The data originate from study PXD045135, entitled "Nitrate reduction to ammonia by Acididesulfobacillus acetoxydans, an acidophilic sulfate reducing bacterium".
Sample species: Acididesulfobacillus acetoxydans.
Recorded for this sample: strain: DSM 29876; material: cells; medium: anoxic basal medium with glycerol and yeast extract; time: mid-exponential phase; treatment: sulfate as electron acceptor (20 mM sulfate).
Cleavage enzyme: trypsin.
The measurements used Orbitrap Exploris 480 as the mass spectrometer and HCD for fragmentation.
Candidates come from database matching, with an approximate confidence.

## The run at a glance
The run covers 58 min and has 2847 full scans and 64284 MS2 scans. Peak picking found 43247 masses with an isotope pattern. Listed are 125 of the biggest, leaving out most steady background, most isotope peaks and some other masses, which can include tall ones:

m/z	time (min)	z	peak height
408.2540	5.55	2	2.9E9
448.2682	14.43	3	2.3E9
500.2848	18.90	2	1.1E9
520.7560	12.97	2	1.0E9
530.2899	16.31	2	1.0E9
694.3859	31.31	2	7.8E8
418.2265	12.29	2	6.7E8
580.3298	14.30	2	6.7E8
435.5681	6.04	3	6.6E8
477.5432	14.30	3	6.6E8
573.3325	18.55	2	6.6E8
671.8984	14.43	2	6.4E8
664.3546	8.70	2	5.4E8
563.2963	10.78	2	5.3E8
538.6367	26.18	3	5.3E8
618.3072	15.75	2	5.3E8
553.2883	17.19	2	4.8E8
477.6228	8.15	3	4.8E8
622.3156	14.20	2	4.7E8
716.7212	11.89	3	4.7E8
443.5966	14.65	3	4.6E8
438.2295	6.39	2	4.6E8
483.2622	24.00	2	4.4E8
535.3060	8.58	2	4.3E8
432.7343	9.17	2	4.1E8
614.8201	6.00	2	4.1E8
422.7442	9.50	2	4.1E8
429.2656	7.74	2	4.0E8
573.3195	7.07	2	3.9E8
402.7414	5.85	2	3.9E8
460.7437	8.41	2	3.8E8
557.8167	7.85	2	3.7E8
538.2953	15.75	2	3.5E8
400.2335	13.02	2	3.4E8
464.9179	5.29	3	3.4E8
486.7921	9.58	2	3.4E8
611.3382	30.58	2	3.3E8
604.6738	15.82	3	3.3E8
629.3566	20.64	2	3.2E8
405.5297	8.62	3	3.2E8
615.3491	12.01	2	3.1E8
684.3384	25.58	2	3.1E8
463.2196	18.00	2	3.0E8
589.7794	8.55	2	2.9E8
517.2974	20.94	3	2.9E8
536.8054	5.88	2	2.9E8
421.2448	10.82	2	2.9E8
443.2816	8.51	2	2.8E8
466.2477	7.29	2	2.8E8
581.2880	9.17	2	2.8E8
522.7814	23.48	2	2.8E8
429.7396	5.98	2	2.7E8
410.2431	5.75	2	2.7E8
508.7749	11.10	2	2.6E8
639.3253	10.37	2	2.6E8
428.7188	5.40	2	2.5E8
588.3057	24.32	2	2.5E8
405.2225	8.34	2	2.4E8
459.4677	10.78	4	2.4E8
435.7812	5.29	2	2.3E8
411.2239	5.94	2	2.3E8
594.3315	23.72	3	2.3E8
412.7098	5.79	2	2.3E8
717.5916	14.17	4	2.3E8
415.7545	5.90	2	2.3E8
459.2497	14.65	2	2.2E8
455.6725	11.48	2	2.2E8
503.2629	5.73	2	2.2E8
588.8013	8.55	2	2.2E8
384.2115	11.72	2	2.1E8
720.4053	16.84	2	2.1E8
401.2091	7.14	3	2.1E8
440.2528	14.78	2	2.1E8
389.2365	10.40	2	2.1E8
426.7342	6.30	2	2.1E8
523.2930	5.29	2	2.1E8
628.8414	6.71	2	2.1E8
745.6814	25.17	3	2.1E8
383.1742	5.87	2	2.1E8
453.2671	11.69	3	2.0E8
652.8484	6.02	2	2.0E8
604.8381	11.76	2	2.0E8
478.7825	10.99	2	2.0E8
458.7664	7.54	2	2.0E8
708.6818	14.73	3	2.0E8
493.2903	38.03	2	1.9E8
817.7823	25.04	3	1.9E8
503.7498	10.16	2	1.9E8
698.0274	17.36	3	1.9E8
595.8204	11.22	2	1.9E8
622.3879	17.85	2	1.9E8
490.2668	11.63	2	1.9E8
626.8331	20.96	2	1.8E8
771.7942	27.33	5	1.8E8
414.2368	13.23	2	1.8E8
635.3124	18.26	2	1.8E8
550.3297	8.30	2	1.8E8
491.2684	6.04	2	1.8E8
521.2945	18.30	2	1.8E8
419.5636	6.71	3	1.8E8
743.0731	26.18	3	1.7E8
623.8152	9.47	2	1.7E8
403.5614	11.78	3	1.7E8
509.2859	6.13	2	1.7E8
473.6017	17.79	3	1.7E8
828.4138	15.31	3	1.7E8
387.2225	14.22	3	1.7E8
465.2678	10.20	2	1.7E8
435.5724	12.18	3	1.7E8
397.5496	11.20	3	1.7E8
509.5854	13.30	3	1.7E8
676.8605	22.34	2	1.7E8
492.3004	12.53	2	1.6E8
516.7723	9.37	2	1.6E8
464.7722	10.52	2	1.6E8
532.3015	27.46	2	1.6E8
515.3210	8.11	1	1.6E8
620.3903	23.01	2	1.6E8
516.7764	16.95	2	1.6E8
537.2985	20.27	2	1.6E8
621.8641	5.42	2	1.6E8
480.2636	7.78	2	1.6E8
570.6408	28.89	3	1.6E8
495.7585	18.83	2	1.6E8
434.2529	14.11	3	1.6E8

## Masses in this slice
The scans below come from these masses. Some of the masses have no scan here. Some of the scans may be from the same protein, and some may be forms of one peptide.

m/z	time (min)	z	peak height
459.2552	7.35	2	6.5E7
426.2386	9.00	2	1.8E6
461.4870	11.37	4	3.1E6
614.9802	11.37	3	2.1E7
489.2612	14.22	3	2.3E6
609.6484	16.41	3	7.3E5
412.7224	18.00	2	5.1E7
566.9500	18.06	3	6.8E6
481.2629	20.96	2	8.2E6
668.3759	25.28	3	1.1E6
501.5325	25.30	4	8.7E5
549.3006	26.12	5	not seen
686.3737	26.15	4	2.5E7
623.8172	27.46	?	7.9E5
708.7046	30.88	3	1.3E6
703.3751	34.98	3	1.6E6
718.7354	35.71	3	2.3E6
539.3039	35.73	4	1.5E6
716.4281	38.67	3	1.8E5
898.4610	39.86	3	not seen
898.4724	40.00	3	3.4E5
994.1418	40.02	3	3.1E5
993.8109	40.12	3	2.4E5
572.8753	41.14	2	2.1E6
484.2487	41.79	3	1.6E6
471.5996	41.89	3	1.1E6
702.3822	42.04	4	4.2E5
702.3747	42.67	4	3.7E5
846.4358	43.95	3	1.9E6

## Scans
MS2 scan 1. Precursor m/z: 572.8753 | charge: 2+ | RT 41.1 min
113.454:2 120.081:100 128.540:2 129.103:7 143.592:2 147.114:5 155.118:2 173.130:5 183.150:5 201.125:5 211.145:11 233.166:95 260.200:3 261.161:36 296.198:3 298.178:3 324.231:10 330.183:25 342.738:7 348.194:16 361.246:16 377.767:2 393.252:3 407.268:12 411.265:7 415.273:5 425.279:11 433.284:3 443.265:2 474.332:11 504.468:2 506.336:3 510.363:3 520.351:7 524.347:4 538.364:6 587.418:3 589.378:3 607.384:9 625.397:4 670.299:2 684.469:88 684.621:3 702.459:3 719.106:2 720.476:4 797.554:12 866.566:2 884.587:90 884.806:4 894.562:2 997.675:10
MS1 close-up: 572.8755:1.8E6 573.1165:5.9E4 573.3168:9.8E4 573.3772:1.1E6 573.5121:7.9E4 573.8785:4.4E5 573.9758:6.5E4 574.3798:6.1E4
Plausible peptides:
1) FLSLPIITLK: very strong
From: PRC-barrel domain protein (DEACI_0527, A0A8S0VVP1)
Assignments: immonium F at 120.081, y1-H2O+ at 129.103, y1+ at 147.114, int. LS-CO at 173.130, int. LP-CO at 183.150, int. LS at 201.125, int. LP at 211.145, a2+ at 233.166, y2+ at 260.200, b2+ at 261.161, int. SLP at 298.178, int. LPI at 324.231, b3-H2O+ at 330.183, y6++ at 342.738, b3+ at 348.194, y3+ at 361.246, int. LSLP at 411.265, int. PIIT at 425.279, b4-H2O+ at 443.265, y4+ at 474.332, int. PIITL at 538.364, y5+ at 587.418, y6+ at 684.469, y7+ at 797.554, y8+ at 884.587, y9+ at 997.675

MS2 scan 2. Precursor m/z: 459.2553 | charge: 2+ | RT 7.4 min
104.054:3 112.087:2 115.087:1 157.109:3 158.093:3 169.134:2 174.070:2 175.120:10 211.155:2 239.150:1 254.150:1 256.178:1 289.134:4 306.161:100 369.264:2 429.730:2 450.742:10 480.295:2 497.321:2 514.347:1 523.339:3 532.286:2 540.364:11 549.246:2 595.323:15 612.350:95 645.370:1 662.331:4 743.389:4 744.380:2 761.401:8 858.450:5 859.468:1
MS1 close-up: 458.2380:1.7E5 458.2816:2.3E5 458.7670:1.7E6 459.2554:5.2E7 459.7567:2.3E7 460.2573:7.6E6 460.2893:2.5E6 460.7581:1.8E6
Plausible peptides:
1) RVIQDMR: very strong
From: CoB--CoM heterodisulfide reductase iron-sulfur subunit D (DEACI_0461, A0A8S0WE39)
Assignments: immonium M at 104.054, immonium R-NH3 at 112.087, y1-H2O+ at 157.109, y1-NH3+ at 158.093, y1+ at 175.120, b2-NH3+ at 239.150, b2+ at 256.178, y2-NH3+ at 289.134, y2+ at 306.161, b3+ at 369.264, parent-NH3++ at 450.742, b4-NH3+ at 480.295, b4+ at 497.321, y4+ at 549.246, b5-NH3+ at 595.323, b5+ at 612.350, y5+ at 662.331, b6+ at 743.389, y6-NH3+ at 744.380, y6+ at 761.401

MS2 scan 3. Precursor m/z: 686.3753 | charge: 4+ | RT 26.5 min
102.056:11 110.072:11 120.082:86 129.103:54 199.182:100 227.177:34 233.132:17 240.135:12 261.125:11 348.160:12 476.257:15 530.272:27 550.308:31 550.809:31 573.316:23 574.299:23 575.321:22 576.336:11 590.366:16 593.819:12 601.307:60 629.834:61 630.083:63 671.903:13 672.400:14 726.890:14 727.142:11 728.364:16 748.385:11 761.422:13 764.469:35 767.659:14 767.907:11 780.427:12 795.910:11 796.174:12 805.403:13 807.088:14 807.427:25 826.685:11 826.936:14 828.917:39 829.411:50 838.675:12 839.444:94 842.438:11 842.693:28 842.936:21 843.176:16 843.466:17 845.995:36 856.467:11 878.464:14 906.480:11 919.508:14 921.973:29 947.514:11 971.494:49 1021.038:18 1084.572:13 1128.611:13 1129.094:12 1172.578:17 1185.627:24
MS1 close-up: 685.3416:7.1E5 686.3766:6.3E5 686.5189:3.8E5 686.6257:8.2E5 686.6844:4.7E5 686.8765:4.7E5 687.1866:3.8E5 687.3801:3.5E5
Plausible peptides:
1) IIPYSKVVSVGDDAITIDKESHVEK: strong
From: PRC-barrel domain protein (DEACI_0527, A0A8S0VVP1)
Assignments: immonium E at 102.056, immonium H at 110.072, y1-H2O+ at 129.103, a2+ at 199.182, b2+ at 227.177, int. PYS at 348.160, int. PYSK at 476.257, int. PYSKV at 575.321, y23++++ at 629.834, y23++++ iso1 at 630.083, y6+ at 728.364, y22+++ at 807.088, y22+++ iso1 at 807.427, y15++ at 828.917, y15++ iso1 at 829.411, y23+++ at 839.444, y7+ at 856.467, y16++ at 878.464, y17++ at 921.973, y8+ at 971.494, y19++ at 1021.038, y9+ at 1084.572, y21++ at 1128.611, y10+ at 1185.627

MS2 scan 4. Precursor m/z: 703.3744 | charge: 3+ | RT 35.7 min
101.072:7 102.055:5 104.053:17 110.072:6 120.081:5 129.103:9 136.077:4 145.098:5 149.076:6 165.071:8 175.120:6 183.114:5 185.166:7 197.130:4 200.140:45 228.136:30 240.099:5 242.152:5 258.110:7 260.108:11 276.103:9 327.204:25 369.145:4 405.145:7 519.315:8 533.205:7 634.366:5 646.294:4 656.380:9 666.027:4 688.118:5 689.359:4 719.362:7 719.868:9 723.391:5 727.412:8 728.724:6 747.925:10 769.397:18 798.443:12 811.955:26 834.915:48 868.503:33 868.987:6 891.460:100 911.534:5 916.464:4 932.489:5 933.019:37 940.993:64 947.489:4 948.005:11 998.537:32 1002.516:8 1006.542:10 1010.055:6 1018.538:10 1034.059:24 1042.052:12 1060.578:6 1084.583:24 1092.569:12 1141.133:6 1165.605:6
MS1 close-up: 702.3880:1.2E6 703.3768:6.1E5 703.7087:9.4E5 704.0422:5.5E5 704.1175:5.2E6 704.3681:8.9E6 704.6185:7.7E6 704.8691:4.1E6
Plausible peptides:
1) NLVLMESRFPSEAQLAFR: strong
From: CoB--CoM heterodisulfide reductase iron-sulfur subunit D (DEACI_0461, A0A8S0WE39)
Assignments: immonium Q at 101.072, immonium E at 102.055, immonium M at 104.053, immonium F at 120.081, y1+ at 175.120, a2+ at 200.140, b2+ at 228.136, int. QL at 242.152, b3+ at 327.204, y5+ at 634.366, y13++ at 769.397, y14++ at 834.915, y15++ at 891.460, y16-NH3++ at 932.489, y16++ at 940.993, y9+ at 1018.538, y10+ at 1165.605
Probable co-eluting peptide: M(ox)QEQITAMELQNLREAIAAHTLSAK, 4+, precursor 704.11. Ions: b2+ at 276.103, b3+ at 405.145, y5+ at 519.315, b4+ at 533.205, b5+ at 646.294, y6+ at 656.380, y7+ at 727.412, y9+ at 911.534

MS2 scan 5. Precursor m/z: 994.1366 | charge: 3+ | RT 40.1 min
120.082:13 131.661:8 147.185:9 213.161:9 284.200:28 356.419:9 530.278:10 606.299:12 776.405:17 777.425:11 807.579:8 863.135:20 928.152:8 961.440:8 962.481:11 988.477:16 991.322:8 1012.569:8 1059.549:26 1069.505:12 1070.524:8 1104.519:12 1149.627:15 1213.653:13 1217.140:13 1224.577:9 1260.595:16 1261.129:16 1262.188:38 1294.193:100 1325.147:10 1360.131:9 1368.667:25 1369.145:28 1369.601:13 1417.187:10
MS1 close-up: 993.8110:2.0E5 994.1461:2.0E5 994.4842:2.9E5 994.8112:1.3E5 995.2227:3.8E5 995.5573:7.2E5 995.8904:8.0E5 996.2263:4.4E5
Plausible peptides:
1) FPSEAQLAFRNMENN(deam)GNPWGIGWTSR: weak
2) FPSEAQLAFRNMEN(deam)NGNPWGIGWTSR: very weak
3) FPSEAQLAFRN(deam)MENNGNPWGIGWTSR: very weak
4) FPSEAQLAFRNMENNGN(deam)PWGIGWTSR: very weak
The fragments leave the site open.
From: CoB--CoM heterodisulfide reductase iron-sulfur subunit D (DEACI_0461, A0A8S0WE39)
Assignments under the best match: immonium F at 120.082, y9++ at 530.278, y5+ at 606.299, y7+ at 776.405, b17++ at 961.440, y8+ at 962.481, parent-NH3+++ at 988.477, y9+ at 1059.549, y19++ at 1104.519, y22++ at 1260.595, y23++ at 1325.147, b24++ at 1360.131, y24++ at 1368.667, y25++ at 1417.187

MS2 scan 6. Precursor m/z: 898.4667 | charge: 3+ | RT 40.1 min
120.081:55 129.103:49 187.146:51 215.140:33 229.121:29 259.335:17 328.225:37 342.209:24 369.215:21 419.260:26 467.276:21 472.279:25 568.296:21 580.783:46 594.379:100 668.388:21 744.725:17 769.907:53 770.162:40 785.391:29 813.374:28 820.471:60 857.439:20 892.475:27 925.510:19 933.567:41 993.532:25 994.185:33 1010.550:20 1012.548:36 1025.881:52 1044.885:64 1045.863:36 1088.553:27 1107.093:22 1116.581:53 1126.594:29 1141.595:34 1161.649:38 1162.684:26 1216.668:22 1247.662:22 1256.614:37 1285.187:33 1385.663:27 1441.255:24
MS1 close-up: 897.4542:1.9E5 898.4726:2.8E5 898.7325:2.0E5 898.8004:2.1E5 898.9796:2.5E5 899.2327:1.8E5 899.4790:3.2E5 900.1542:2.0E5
Plausible peptides:
1) RGPIGIPELIDFEDESLETYGKSK: strong
From: CoB--CoM heterodisulfide reductase iron-sulfur subunit D (DEACI_0461, A0A8S0WE39)
Assignments: immonium F at 120.081, y1-H2O+ at 129.103, int. LID at 342.209, y4+ at 419.260, b9++ at 467.276, b6+ at 594.379, b8+ at 820.471, parent-H2O+++ at 892.475, y8+ at 925.510, b9+ at 933.567, y9+ at 1012.548, y10+ at 1141.595, b11+ at 1161.649, y11+ at 1256.614, y12+ at 1385.663

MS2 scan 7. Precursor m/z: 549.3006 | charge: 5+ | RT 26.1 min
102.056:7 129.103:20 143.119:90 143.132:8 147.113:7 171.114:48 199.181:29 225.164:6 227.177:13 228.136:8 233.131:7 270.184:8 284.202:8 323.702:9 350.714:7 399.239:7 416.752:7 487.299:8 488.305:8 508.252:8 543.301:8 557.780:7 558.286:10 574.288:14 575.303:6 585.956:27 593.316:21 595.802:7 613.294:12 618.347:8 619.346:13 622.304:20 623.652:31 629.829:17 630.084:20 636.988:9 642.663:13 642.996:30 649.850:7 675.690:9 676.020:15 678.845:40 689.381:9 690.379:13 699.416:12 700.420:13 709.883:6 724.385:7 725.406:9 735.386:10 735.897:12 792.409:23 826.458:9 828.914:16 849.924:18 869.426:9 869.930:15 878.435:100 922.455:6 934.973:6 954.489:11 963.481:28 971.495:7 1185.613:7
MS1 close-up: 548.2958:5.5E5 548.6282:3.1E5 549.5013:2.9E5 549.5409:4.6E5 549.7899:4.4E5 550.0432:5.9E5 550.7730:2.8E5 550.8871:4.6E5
The same neutral mass as scan 3, in a different charge state and at about the same time. Shared peaks include that scan's b2+, y8+, y10+ and y15++.
Plausible peptides:
1) IIPYSKVVSVGDDAITIDKESHVEK: strong
From: PRC-barrel domain protein (DEACI_0527, A0A8S0VVP1)
Assignments: immonium E at 102.056, y1-H2O+ at 129.103, y1+ at 147.113, a2+ at 199.181, b2+ at 227.177, b4+ at 487.299, y16+++ at 585.956, y10++ at 593.316, y11++ at 649.850, b13-NH3++ at 678.845, y15++ at 828.914, y16-H2O++ at 869.426, y16-NH3++ at 869.930, y16++ at 878.435, y8+ at 971.495, y10+ at 1185.613

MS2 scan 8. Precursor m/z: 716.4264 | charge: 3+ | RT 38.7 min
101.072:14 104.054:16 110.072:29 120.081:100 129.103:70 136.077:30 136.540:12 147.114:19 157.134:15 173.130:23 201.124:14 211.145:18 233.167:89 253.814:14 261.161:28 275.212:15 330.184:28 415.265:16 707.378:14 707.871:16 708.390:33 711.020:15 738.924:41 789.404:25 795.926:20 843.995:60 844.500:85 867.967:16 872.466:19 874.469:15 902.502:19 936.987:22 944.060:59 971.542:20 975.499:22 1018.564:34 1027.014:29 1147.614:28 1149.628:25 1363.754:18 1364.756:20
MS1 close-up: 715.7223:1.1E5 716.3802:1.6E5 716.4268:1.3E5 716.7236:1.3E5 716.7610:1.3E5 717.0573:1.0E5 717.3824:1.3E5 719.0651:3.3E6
Against scan 1, the neutral mass is about 1002.52 Da heavier. The peaks in common include that scan's b2+ and y1+. Moved by the same mass, divided by the ion's charge: that scan's y3+ to 1363.754 (y12+ here), y6++ to 843.995 (y15++ here).
Plausible peptides:
1) FLSLPIITLKEGQQIGYVK: strong
From: PRC-barrel domain protein (DEACI_0527, A0A8S0VVP1)
Assignments: immonium Q at 101.072, immonium F at 120.081, y1-H2O+ at 129.103, immonium Y at 136.077, y1+ at 147.114, int. LS-CO at 173.130, int. LS at 201.124, int. LP at 211.145, a2+ at 233.167, b2+ at 261.161, b3-H2O+ at 330.184, y13++ at 738.924, y15++ at 843.995, y15++ iso1 at 844.500, y17++ at 944.060, y10+ at 1149.628, y12+ at 1363.754, y12+ iso1 at 1364.756

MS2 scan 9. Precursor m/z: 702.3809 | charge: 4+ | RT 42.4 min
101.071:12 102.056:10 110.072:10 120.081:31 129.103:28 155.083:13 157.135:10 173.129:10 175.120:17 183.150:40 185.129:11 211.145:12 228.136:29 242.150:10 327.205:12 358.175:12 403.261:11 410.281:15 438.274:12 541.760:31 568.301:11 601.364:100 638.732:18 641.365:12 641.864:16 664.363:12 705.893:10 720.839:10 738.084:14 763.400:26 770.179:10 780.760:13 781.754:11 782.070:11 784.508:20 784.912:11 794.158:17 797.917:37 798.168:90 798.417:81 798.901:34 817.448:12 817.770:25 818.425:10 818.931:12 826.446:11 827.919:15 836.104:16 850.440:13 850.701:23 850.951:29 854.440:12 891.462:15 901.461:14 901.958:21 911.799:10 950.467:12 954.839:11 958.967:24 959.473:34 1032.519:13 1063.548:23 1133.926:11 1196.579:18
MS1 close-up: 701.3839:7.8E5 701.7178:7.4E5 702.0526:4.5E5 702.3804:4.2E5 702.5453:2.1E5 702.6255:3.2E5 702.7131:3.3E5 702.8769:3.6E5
Plausible peptides:
1) GPIGIPELIDFEDESLETYGKSKLR: strong
From: CoB--CoM heterodisulfide reductase iron-sulfur subunit D (DEACI_0461, A0A8S0WE39)
Assignments: immonium E at 102.056, immonium F at 120.081, b2+ at 155.083, y1+ at 175.120, y5+++ at 211.145, a5+ at 410.281, b5+ at 438.274, y11++ at 641.365, y11++ iso1 at 641.864, b7+ at 664.363, y12++ at 705.893, y13++ at 763.400, y14++ at 827.919, y15++ at 901.461, y15++ iso1 at 901.958, y16-NH3++ at 950.467, y16++ at 958.967, y16++ iso1 at 959.473, y18-NH3++ at 1063.548

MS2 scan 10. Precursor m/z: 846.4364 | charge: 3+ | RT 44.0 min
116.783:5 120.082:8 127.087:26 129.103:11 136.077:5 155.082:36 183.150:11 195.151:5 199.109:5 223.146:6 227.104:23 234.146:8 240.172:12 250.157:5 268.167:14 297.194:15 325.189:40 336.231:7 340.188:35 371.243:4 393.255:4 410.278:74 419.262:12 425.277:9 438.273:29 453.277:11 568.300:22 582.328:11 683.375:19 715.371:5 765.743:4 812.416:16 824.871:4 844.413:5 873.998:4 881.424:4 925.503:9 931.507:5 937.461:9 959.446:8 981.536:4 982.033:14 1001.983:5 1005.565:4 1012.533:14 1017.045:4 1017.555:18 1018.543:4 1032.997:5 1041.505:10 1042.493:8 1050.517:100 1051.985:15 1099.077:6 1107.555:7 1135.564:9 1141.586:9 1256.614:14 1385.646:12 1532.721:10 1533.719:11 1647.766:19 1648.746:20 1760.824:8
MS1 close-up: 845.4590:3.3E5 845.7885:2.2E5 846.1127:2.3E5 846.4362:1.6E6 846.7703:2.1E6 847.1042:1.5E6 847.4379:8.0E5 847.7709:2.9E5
Compared with scan 6, the neutral mass is about 156.09 Da lighter. Shared peaks include scan 6's y4+, y8+, y9+, y10+, y11+ and y12+. Moved by the same mass: scan 6's b11+ to 1005.565 (b10+ here).
Plausible peptides:
1) GPIGIPELIDFEDESLETYGKSK: very strong
From: CoB--CoM heterodisulfide reductase iron-sulfur subunit D (DEACI_0461, A0A8S0WE39)
Assignments: immonium F at 120.082, a2+ at 127.087, y1-H2O+ at 129.103, immonium Y at 136.077, b2+ at 155.082, int. PE-CO at 199.109, int. PE at 227.104, y2+ at 234.146, a3+ at 240.172, b3-H2O+ at 250.157, b3+ at 268.167, a4+ at 297.194, b4+ at 325.189, int. IPE at 340.188, a5+ at 410.278, y4+ at 419.262, b5+ at 438.273, int. PELID at 568.300, y5+ at 582.328, y6+ at 683.375, int. PELIDF at 715.371, y7+ at 812.416, y8+ at 925.503, y16++ at 937.461, y17++ at 1001.983, b10+ at 1005.565, y9+ at 1012.533, y18-H2O++ at 1041.505, y18++ at 1050.517, y20++ at 1135.564, y10+ at 1141.586, y11+ at 1256.614, y12+ at 1385.646, y13+ at 1532.721, y13+ iso1 at 1533.719, y15+ at 1760.824

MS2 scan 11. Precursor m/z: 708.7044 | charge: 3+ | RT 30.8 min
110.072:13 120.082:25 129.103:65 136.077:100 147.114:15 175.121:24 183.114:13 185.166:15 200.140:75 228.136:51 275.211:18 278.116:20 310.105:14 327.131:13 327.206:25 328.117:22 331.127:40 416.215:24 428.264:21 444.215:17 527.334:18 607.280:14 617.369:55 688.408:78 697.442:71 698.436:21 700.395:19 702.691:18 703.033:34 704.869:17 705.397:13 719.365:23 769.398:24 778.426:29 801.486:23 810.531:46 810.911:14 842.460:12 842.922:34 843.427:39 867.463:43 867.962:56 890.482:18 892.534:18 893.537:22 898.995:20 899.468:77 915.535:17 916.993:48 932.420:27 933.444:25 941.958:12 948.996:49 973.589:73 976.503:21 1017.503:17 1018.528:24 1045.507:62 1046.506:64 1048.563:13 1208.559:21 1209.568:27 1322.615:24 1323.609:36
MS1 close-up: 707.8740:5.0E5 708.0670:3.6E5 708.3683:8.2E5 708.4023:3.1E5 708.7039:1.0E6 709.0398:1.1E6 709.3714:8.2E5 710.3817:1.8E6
Relative to scan 4, the neutral mass is about 15.99 Da heavier. Shared peaks include scan 4's b2+, b3+, y1+, y9+ and y13++. Shifted by that mass, divided by the ion's charge: that scan's y14++ to 842.922, y15++ to 899.468, y16++ to 948.996.
Plausible peptides:
1) NLVLM(ox)ESRFPSEAQLAFR: strong
From: CoB--CoM heterodisulfide reductase iron-sulfur subunit D (DEACI_0461, A0A8S0WE39)
Assignments: immonium F at 120.082, y1+ at 175.121, a2+ at 200.140, b2+ at 228.136, b3+ at 327.206, parent-H2O+++ at 702.691, parent-NH3+++ at 703.033, y12++ at 704.869, y6+ at 705.397, y13++ at 769.398, y14++ at 842.922, y14++ iso1 at 843.427, y15-CH4SO++ at 867.463, y15-CH4SO++ iso1 at 867.962, y15++ at 899.468, y16-CH4SO++ at 916.993, y16++ at 948.996, y9+ at 1018.528

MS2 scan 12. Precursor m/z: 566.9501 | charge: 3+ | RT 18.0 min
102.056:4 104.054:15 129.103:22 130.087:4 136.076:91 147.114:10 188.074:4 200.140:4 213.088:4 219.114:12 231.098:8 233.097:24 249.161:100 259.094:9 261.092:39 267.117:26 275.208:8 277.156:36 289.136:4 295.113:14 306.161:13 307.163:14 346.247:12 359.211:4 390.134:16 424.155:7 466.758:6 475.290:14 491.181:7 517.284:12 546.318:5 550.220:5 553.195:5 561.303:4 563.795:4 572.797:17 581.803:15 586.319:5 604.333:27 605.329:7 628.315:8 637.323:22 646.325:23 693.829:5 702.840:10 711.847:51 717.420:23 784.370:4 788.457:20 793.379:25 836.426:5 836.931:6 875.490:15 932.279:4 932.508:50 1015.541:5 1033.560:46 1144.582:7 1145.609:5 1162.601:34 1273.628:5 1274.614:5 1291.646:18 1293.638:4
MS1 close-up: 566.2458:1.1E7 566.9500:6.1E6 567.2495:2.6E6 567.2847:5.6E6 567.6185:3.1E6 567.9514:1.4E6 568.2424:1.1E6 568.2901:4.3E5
Plausible peptides:
1) IYMEETGSALEEAKK: very strong
From: CoB--CoM heterodisulfide reductase iron-sulfur subunit D (DEACI_0461, A0A8S0WE39)
Assignments: immonium E at 102.056, immonium M at 104.054, y1-H2O+ at 129.103, y1-NH3+ at 130.087, immonium Y at 136.076, y1+ at 147.114, int. AK at 200.140, int. ET-H2O at 213.088, int. ET at 231.098, int. ME-CO at 233.097, a2+ at 249.161, int. EE at 259.094, int. ME at 261.092, int. YM-CO at 267.117, y2+ at 275.208, b2+ at 277.156, int. YM at 295.113, y3+ at 346.247, y6++ at 359.211, int. MEE at 390.134, int. YME at 424.155, y9++ at 466.758, y4+ at 475.290, int. MEET at 491.181, y10++ at 517.284, y11-H2O++ at 572.797, y11++ at 581.803, y5-H2O+ at 586.319, y5+ at 604.333, y12-H2O++ at 637.323, y12++ at 646.325, y13-H2O++ at 702.840, y13++ at 711.847, y6+ at 717.420, y14-H2O++ at 784.370, y7+ at 788.457, y14++ at 793.379, y8+ at 875.490, y9+ at 932.508, y10-H2O+ at 1015.541, y10+ at 1033.560, y11-H2O+ at 1144.582, y11+ at 1162.601, y12-H2O+ at 1273.628, y12-NH3+ at 1274.614, y12+ at 1291.646

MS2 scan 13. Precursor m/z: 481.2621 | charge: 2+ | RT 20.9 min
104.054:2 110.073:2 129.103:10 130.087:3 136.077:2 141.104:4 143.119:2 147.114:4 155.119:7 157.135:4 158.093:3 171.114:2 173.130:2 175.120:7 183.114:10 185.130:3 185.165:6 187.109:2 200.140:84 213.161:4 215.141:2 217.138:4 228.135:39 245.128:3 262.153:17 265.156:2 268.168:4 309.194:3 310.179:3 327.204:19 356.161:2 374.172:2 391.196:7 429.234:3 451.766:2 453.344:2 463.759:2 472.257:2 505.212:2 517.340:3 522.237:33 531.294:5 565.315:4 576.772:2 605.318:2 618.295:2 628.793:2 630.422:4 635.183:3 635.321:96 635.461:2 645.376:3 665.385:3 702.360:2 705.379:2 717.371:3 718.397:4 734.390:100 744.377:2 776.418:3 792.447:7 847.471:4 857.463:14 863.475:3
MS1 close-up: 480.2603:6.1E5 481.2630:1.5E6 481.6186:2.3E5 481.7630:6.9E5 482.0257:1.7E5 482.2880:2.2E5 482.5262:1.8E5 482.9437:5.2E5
Relative to scan 4, the neutral mass is about 1146.59 Da lighter. The peaks in common include that scan's b2+, b3+ and y1+.
Plausible peptides:
1) NLVLMESR: very strong
From: CoB--CoM heterodisulfide reductase iron-sulfur subunit D (DEACI_0461, A0A8S0WE39)
Assignments: immonium M at 104.054, y1-NH3+ at 158.093, y1+ at 175.120, int. LV-CO at 185.165, a2+ at 200.140, int. LV at 213.161, b2+ at 228.135, y2-NH3+ at 245.128, y2+ at 262.153, b3-H2O+ at 309.194, b3-NH3+ at 310.179, b3+ at 327.204, y3-NH3+ at 374.172, y3+ at 391.196, parent-H2O++ at 472.257, y4-NH3+ at 505.212, y4+ at 522.237, y5-NH3+ at 618.295, y5+ at 635.321, y6-NH3+ at 717.371, y6+ at 734.390, y7+ at 847.471

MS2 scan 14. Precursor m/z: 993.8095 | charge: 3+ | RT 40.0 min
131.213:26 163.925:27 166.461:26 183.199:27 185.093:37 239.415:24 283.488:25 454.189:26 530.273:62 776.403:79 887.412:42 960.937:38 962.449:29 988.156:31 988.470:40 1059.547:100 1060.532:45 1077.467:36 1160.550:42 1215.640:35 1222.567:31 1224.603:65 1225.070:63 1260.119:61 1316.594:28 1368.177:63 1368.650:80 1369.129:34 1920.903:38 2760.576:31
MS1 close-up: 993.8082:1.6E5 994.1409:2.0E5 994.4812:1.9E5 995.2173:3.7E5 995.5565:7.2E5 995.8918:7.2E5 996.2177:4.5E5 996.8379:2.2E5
Plausible peptides:
1) FPSEAQLAFRNMENNGNPWGIGWTSR: weak
From: CoB--CoM heterodisulfide reductase iron-sulfur subunit D (DEACI_0461, A0A8S0WE39), if the peptide is right
Assignments: y9++ at 530.273, y7+ at 776.403, b17++ at 960.937, y9+ at 1059.547, y20++ at 1160.550, y21++ at 1224.603, y22++ at 1260.119, b17+ at 1920.903

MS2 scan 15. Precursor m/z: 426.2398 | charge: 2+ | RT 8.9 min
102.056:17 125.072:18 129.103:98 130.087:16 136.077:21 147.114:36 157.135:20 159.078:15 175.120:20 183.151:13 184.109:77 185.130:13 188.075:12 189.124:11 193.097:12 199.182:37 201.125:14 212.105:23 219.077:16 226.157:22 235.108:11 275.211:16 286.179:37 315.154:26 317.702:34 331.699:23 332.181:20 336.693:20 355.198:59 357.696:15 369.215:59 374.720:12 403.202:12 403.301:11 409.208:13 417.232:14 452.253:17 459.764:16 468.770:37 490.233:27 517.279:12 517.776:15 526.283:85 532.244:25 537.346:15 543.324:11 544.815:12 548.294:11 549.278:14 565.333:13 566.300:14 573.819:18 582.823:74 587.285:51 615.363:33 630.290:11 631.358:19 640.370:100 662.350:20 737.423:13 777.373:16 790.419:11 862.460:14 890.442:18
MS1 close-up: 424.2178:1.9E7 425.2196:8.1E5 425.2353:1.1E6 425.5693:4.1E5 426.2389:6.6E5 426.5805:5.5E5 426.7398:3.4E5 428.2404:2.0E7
Plausible peptides:
1) NPPKEPLG: very strong
From: PRC-barrel domain protein (DEACI_0527, A0A8S0VVP1)
Assignments: immonium E at 102.056, a2+ at 184.109, y2+ at 189.124, b2+ at 212.105, y3+ at 286.179, b6++ at 332.181, int. PKE at 355.198, y7++ at 369.215, parent-H2O++ at 417.232, int. PPKE at 452.253, y5-NH3+ at 526.283, y5+ at 543.324, b5-H2O+ at 548.294, b5-NH3+ at 549.278, b5+ at 566.300, y6+ at 640.370, y7+ at 737.423

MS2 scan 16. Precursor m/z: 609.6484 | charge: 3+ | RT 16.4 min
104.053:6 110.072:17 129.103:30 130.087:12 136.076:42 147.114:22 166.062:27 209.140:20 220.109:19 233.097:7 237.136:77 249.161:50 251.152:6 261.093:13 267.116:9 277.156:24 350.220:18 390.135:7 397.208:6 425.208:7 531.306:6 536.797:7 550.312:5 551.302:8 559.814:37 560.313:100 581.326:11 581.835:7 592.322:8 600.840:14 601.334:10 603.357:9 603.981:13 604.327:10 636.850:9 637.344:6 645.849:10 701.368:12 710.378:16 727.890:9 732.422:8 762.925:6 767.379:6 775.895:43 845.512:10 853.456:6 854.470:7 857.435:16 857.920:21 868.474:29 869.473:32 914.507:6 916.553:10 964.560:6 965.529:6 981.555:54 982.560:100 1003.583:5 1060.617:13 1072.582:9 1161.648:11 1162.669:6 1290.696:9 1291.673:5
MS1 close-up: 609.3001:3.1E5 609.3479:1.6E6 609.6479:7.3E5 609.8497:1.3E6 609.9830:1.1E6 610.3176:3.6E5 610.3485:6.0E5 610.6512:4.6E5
Against scan 12, this peptide measures about 128.09 Da heavier. Recurring here: scan 12's b2+ and y1+. Shifted by that mass: scan 12's y5+ to 732.422 (y6+ here), y6+ to 845.512 (y7+ here), y7+ to 916.553 (y8+ here), y8+ to 1003.583 (y9+ here), y9+ to 1060.617 (y10+ here).
Plausible peptides:
1) IYMEETGSALEEAKKK: very strong
From: CoB--CoM heterodisulfide reductase iron-sulfur subunit D (DEACI_0461, A0A8S0WE39)
Assignments: immonium M at 104.053, y1-H2O+ at 129.103, y1-NH3+ at 130.087, immonium Y at 136.076, y1+ at 147.114, a2+ at 249.161, b2+ at 277.156, int. MEE at 390.135, y11++ at 581.326, parent-NH3+++ at 603.981, y12-H2O++ at 636.850, y12-NH3++ at 637.344, y12++ at 645.849, y13-H2O++ at 701.368, y13++ at 710.378, y6+ at 732.422, y14-NH3++ at 767.379, y14++ at 775.895, y7+ at 845.512, y15++ at 857.435, y8+ at 916.553, y9+ at 1003.583, y10+ at 1060.617, y11+ at 1161.648, y12+ at 1290.696

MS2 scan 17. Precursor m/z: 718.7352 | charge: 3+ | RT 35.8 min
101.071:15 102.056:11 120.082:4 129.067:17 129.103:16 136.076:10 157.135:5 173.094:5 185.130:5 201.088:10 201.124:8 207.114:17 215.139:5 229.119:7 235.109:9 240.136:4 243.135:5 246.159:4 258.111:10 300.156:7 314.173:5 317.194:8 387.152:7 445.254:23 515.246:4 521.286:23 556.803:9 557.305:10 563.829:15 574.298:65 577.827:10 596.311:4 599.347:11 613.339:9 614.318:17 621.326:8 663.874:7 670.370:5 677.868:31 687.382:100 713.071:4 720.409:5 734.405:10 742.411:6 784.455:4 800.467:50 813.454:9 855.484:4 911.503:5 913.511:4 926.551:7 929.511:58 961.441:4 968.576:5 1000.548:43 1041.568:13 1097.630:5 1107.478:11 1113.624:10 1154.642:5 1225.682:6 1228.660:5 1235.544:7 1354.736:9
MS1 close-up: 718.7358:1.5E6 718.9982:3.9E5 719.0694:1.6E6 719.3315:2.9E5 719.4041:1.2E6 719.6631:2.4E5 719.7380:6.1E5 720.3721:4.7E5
Plausible peptides:
1) GAEEKVKALDIAEILEQARA: very strong
From: CoB--CoM heterodisulfide reductase iron-sulfur subunit D (DEACI_0461, A0A8S0WE39)
Assignments: a2+ at 101.071, immonium E at 102.056, b2+ at 129.067, int. AL-CO at 157.135, int. AE-CO at 173.094, int. AL at 185.130, int. AE at 201.088, int. LD-CO at 201.124, int. EI-CO at 215.139, int. LD at 229.119, int. EI at 243.135, y2+ at 246.159, b3+ at 258.111, int. ALD at 300.156, int. IAE at 314.173, y3+ at 317.194, b4+ at 387.152, y4+ at 445.254, b5+ at 515.246, b10++ at 521.286, y5+ at 574.298, b11++ at 577.827, b6-H2O+ at 596.311, b12++ at 613.339, b6+ at 614.318, b13++ at 677.868, y6+ at 687.382, parent-NH3+++ at 713.071, b14++ at 734.405, b7+ at 742.411, y7+ at 800.467, b8+ at 813.454, b16++ at 855.484, y8-H2O+ at 911.503, b9+ at 926.551, y8+ at 929.511, y9+ at 1000.548, b10+ at 1041.568, y10+ at 1113.624, b11+ at 1154.642, b12+ at 1225.682, y11+ at 1228.660, b13+ at 1354.736

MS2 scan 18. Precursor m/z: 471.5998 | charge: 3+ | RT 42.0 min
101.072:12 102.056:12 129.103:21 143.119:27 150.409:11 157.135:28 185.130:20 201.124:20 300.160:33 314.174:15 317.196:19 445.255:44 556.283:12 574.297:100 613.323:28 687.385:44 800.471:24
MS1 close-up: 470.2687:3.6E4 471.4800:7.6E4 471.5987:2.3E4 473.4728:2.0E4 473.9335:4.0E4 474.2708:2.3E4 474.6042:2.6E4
Relative to scan 17, the neutral mass is about 741.41 Da lighter. The peaks in common include that scan's y3+, y4+, y5+, y6+ and y7+. Moved by the same mass: scan 17's b10+ to 300.160 (b3+ here), b13+ to 613.323 (b6+ here).
Plausible peptides:
1) ALDIAEILEQARA: very strong
From: CoB--CoM heterodisulfide reductase iron-sulfur subunit D (DEACI_0461, A0A8S0WE39)
Assignments: immonium Q at 101.072, immonium E at 102.056, a2+ at 157.135, b2+ at 185.130, b3+ at 300.160, int. IAE at 314.174, y3+ at 317.196, y4+ at 445.255, y5-H2O+ at 556.283, y5+ at 574.297, b6+ at 613.323, y6+ at 687.385, y7+ at 800.471

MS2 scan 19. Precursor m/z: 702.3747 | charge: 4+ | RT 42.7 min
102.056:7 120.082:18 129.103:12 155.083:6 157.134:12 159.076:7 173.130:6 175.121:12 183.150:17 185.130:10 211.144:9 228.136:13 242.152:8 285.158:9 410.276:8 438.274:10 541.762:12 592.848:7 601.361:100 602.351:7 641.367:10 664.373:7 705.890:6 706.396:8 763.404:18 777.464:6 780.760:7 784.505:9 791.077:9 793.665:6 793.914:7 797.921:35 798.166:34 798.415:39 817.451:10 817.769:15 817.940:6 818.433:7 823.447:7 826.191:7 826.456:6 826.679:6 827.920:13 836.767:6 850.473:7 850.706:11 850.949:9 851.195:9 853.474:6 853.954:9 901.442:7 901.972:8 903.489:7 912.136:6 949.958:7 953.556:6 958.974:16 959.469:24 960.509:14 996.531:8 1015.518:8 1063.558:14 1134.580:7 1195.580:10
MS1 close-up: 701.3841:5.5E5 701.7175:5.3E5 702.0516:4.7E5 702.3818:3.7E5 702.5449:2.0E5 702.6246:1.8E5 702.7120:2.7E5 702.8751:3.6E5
The same precursor as scan 9 and at about the same time. Shared peaks include scan 9's b5+, b7+, y1+, y11++, y12++, y13++, y14++ and y16++.
Plausible peptides:
1) GPIGIPELIDFEDESLETYGKSKLR: very strong
From: CoB--CoM heterodisulfide reductase iron-sulfur subunit D (DEACI_0461, A0A8S0WE39)
Assignments: immonium E at 102.056, immonium F at 120.082, b2+ at 155.083, y1+ at 175.121, b5+ at 438.274, y11++ at 641.367, b7+ at 664.373, y12++ at 705.890, y12++ iso1 at 706.396, y13++ at 763.404, b8+ at 777.464, y14++ at 827.920, y16++ at 958.974, y16++ iso1 at 959.469, y17++ at 1015.518

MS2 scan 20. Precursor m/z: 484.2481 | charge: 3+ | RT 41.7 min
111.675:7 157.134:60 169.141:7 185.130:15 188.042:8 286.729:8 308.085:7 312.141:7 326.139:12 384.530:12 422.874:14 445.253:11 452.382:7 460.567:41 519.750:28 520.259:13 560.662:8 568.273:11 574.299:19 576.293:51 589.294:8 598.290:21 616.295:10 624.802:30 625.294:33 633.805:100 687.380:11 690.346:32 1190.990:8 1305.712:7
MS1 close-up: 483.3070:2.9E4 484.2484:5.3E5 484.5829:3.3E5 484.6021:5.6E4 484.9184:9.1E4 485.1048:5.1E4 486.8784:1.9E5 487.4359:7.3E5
Relative to scan 18, the neutral mass is about 37.94 Da heavier. Recurring here: scan 18's b2+, y4+, y5+ and y6+.
Plausible peptides:
1) ALDIAEILEQARA plus a calcium ion in place of two protons (+37.947 Da), site not determined: strong
From: CoB--CoM heterodisulfide reductase iron-sulfur subunit D (DEACI_0461, A0A8S0WE39)
Assignments: a2+ at 157.134, b2+ at 185.130, y10+++ at 384.530, y11+++ at 422.874, y4+ at 445.253, y12+++ at 460.567, y9++ at 519.750, y5+ at 574.299, y10++ at 576.293, y11-H2O++ at 624.802, y11-NH3++ at 625.294, y11++ at 633.805, y6+ at 687.380, y12++ at 690.346

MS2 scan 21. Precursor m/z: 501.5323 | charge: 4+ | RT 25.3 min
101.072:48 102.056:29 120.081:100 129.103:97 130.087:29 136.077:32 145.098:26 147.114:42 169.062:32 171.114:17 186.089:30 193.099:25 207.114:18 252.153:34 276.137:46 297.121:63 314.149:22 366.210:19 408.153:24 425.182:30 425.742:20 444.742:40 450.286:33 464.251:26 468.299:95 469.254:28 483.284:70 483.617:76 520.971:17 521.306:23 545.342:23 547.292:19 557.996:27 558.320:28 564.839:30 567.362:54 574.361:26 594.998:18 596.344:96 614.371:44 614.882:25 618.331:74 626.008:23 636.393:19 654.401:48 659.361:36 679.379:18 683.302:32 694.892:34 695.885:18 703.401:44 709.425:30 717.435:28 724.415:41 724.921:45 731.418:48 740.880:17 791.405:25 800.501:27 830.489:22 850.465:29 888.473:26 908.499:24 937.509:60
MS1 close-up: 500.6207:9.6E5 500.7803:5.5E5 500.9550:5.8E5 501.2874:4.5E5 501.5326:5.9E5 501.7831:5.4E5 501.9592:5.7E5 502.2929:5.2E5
Plausible peptides:
1) EGQQIGYVKGLVLDAREK: very strong
From: PRC-barrel domain protein (DEACI_0527, A0A8S0VVP1)
Assignments: immonium Q at 101.072, a1+ at 102.056, y1-H2O+ at 129.103, y1-NH3+ at 130.087, immonium Y at 136.077, y1+ at 147.114, b2-H2O+ at 169.062, y4++ at 252.153, b3-H2O+ at 297.121, int. GQQ at 314.149, y6++ at 366.210, b4-H2O+ at 425.182, y13+++ at 483.284, y13+++ iso1 at 483.617, y14+++ at 520.971, y14+++ iso1 at 521.306, y10++ at 564.839, y11++ at 614.371, y5+ at 618.331, y13++ at 724.415, y13++ iso1 at 724.921, y6+ at 731.418, y7+ at 830.489
Probable co-eluting peptide: RLPTVSFEDKLAK, 3+, precursor 501.96. Ions: b4+ at 468.299, b5+ at 567.362, y5+ at 574.361, b6+ at 654.401, y6+ at 703.401, y8+ at 937.509

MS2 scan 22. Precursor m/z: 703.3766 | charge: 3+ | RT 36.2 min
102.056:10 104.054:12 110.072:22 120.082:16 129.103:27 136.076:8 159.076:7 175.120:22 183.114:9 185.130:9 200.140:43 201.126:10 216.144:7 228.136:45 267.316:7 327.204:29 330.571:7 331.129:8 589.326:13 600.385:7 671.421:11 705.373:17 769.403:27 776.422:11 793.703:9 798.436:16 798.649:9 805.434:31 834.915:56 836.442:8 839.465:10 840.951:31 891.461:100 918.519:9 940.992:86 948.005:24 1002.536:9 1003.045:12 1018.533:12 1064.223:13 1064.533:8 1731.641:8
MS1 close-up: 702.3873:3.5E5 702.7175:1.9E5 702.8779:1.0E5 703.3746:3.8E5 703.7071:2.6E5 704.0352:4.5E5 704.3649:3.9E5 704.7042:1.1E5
Same precursor as scan 4. Recurring here: scan 4's b2+, b3+, y1+, y9+, y13++, y14++, y15++ and y16++.
Plausible peptides:
1) NLVLMESRFPSEAQLAFR: strong
From: CoB--CoM heterodisulfide reductase iron-sulfur subunit D (DEACI_0461, A0A8S0WE39)
Assignments: immonium E at 102.056, immonium M at 104.054, immonium F at 120.082, y1+ at 175.120, int. LA at 185.130, a2+ at 200.140, b2+ at 228.136, b3+ at 327.204, y13++ at 769.403, y14++ at 834.915, y15++ at 891.461, y16++ at 940.992, y9+ at 1018.533

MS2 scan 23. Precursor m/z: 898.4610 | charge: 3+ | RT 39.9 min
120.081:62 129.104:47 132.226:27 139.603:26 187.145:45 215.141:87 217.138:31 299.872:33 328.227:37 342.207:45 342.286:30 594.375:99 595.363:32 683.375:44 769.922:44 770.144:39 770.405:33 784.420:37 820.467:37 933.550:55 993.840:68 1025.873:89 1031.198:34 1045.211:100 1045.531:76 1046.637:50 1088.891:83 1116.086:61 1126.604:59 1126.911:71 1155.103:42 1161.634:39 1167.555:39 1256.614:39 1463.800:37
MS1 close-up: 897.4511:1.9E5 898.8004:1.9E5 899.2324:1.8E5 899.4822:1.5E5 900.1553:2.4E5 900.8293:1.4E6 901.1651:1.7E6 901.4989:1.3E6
The same precursor as scan 6 and at about the same time. Recurring here: scan 6's b6+, b8+, b9+ and y11+.
Plausible peptides:
1) RGPIGIPELIDFEDESLETYGKSK: strong
From: CoB--CoM heterodisulfide reductase iron-sulfur subunit D (DEACI_0461, A0A8S0WE39)
Assignments: immonium F at 120.081, y1-H2O+ at 129.104, b6+ at 594.375, y6+ at 683.375, b8+ at 820.467, b9+ at 933.550, b10+ at 1046.637, y11+ at 1256.614

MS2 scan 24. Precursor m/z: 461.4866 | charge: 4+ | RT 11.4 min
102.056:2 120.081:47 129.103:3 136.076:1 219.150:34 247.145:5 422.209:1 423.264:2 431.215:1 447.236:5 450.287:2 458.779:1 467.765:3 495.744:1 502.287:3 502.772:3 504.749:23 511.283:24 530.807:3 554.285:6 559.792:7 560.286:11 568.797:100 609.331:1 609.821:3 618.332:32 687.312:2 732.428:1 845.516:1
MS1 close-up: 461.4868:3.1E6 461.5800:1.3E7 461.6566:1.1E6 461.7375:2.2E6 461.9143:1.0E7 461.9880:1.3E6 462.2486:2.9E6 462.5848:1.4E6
Plausible peptides:
1) IYM(ox)EETGSALEEAKKK: strong
From: CoB--CoM heterodisulfide reductase iron-sulfur subunit D (DEACI_0461, A0A8S0WE39)
Assignments: immonium E at 102.056, y1-H2O+ at 129.103, immonium Y at 136.076, y7++ at 423.264, y8++ at 458.779, y9++ at 502.287, y10++ at 530.807, y6+ at 732.428, y7+ at 845.516

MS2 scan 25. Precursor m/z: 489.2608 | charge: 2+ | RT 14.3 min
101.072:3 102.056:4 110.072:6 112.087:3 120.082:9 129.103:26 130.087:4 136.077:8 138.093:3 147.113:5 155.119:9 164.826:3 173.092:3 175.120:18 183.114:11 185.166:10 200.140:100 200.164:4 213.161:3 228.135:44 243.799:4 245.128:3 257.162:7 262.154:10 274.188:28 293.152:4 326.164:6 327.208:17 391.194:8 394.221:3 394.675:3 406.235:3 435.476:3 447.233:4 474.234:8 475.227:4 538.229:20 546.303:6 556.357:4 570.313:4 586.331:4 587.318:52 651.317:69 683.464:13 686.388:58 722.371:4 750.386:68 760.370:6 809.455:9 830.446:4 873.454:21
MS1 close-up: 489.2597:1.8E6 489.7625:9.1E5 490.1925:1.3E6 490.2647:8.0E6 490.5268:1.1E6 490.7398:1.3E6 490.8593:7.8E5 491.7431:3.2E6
Relative to scan 13, this peptide measures about 16.00 Da heavier. The peaks in common include that scan's b2+, b3+, y1+, y2+ and y3+. Shifted by that mass: scan 13's y4+ to 538.229, y5+ to 651.317, y6+ to 750.386.
Plausible peptides:
1) NLVLM(ox)ESR: very strong
From: CoB--CoM heterodisulfide reductase iron-sulfur subunit D (DEACI_0461, A0A8S0WE39)
Assignments: immonium E at 102.056, immonium R-NH3 at 112.087, y1+ at 175.120, int. LV-CO at 185.166, a2+ at 200.140, int. LV at 213.161, b2+ at 228.135, y2-NH3+ at 245.128, y2+ at 262.154, y5++ at 326.164, b3+ at 327.208, y3+ at 391.194, y4-CH4SO+ at 474.234, y4+ at 538.229, b5+ at 587.318, y5+ at 651.317, y6-CH4SO+ at 686.388, y6+ at 750.386

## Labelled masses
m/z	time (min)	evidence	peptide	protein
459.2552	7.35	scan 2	RVIQDMR	CoB--CoM heterodisulfide reductase iron-sulfur subunit D (A0A8S0WE39)
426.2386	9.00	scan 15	NPPKEPLG	PRC-barrel domain protein (A0A8S0VVP1)
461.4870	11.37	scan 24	IYM(ox)EETGSALEEAKKK	CoB--CoM heterodisulfide reductase iron-sulfur subunit D (A0A8S0WE39)
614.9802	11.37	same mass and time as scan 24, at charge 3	IYM(ox)EETGSALEEAKKK	CoB--CoM heterodisulfide reductase iron-sulfur subunit D (A0A8S0WE39)
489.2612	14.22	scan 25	NLVLM(ox)ESR	CoB--CoM heterodisulfide reductase iron-sulfur subunit D (A0A8S0WE39)
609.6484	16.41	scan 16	IYMEETGSALEEAKKK	CoB--CoM heterodisulfide reductase iron-sulfur subunit D (A0A8S0WE39)
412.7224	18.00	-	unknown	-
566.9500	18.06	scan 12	IYMEETGSALEEAKK	CoB--CoM heterodisulfide reductase iron-sulfur subunit D (A0A8S0WE39)
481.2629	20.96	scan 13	NLVLMESR	CoB--CoM heterodisulfide reductase iron-sulfur subunit D (A0A8S0WE39)
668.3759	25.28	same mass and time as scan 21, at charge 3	EGQQIGYVKGLVLDAREK	PRC-barrel domain protein (A0A8S0VVP1)
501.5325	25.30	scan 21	EGQQIGYVKGLVLDAREK	PRC-barrel domain protein (A0A8S0VVP1)
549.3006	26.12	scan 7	IIPYSKVVSVGDDAITIDKESHVEK	PRC-barrel domain protein (A0A8S0VVP1)
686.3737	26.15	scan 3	IIPYSKVVSVGDDAITIDKESHVEK	PRC-barrel domain protein (A0A8S0VVP1)
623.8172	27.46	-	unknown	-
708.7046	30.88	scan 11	NLVLM(ox)ESRFPSEAQLAFR	CoB--CoM heterodisulfide reductase iron-sulfur subunit D (A0A8S0WE39)
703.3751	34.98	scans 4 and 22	NLVLMESRFPSEAQLAFR	CoB--CoM heterodisulfide reductase iron-sulfur subunit D (A0A8S0WE39)
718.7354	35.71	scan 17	GAEEKVKALDIAEILEQARA	CoB--CoM heterodisulfide reductase iron-sulfur subunit D (A0A8S0WE39)
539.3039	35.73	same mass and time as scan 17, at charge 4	GAEEKVKALDIAEILEQARA	CoB--CoM heterodisulfide reductase iron-sulfur subunit D (A0A8S0WE39)
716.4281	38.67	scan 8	FLSLPIITLKEGQQIGYVK	PRC-barrel domain protein (A0A8S0VVP1)
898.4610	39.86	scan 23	RGPIGIPELIDFEDESLETYGKSK	CoB--CoM heterodisulfide reductase iron-sulfur subunit D (A0A8S0WE39)
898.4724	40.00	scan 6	RGPIGIPELIDFEDESLETYGKSK	CoB--CoM heterodisulfide reductase iron-sulfur subunit D (A0A8S0WE39)
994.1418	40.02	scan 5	FPSEAQLAFRNMENN(deam)GNPWGIGWTSR (site uncertain)	CoB--CoM heterodisulfide reductase iron-sulfur subunit D (A0A8S0WE39)
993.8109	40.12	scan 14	FPSEAQLAFRNMENNGNPWGIGWTSR (uncertain)	CoB--CoM heterodisulfide reductase iron-sulfur subunit D (A0A8S0WE39), if the peptide is right
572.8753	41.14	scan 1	FLSLPIITLK	PRC-barrel domain protein (A0A8S0VVP1)
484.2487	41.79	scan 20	ALDIAEILEQARA + a calcium ion in place of two protons (+37.947 Da) (site open)	CoB--CoM heterodisulfide reductase iron-sulfur subunit D (A0A8S0WE39)
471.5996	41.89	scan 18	ALDIAEILEQARA	CoB--CoM heterodisulfide reductase iron-sulfur subunit D (A0A8S0WE39)
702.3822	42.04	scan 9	GPIGIPELIDFEDESLETYGKSKLR	CoB--CoM heterodisulfide reductase iron-sulfur subunit D (A0A8S0WE39)
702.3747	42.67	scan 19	GPIGIPELIDFEDESLETYGKSKLR	CoB--CoM heterodisulfide reductase iron-sulfur subunit D (A0A8S0WE39)
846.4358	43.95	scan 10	GPIGIPELIDFEDESLETYGKSK	CoB--CoM heterodisulfide reductase iron-sulfur subunit D (A0A8S0WE39)

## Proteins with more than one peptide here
- Scans 1, 3, 7, 8, 15 and 21: 5 peptides of PRC-barrel domain protein (DEACI_0527, A0A8S0VVP1). These scans cover residues 7-34, 52-76 and 249-256 of its 256 residues.
- Scans 2, 4, 5, 6, 9, 10, 11, 12, 13, 16, 17, 18, 19, 20, 22, 23, 24 and 25: 11 peptides of CoB--CoM heterodisulfide reductase iron-sulfur subunit D (DEACI_0461, A0A8S0WE39). These scans cover residues 243-268, 304-326, 398-431 and 669-688 of its 688 residues. Scan 14 may belong here too.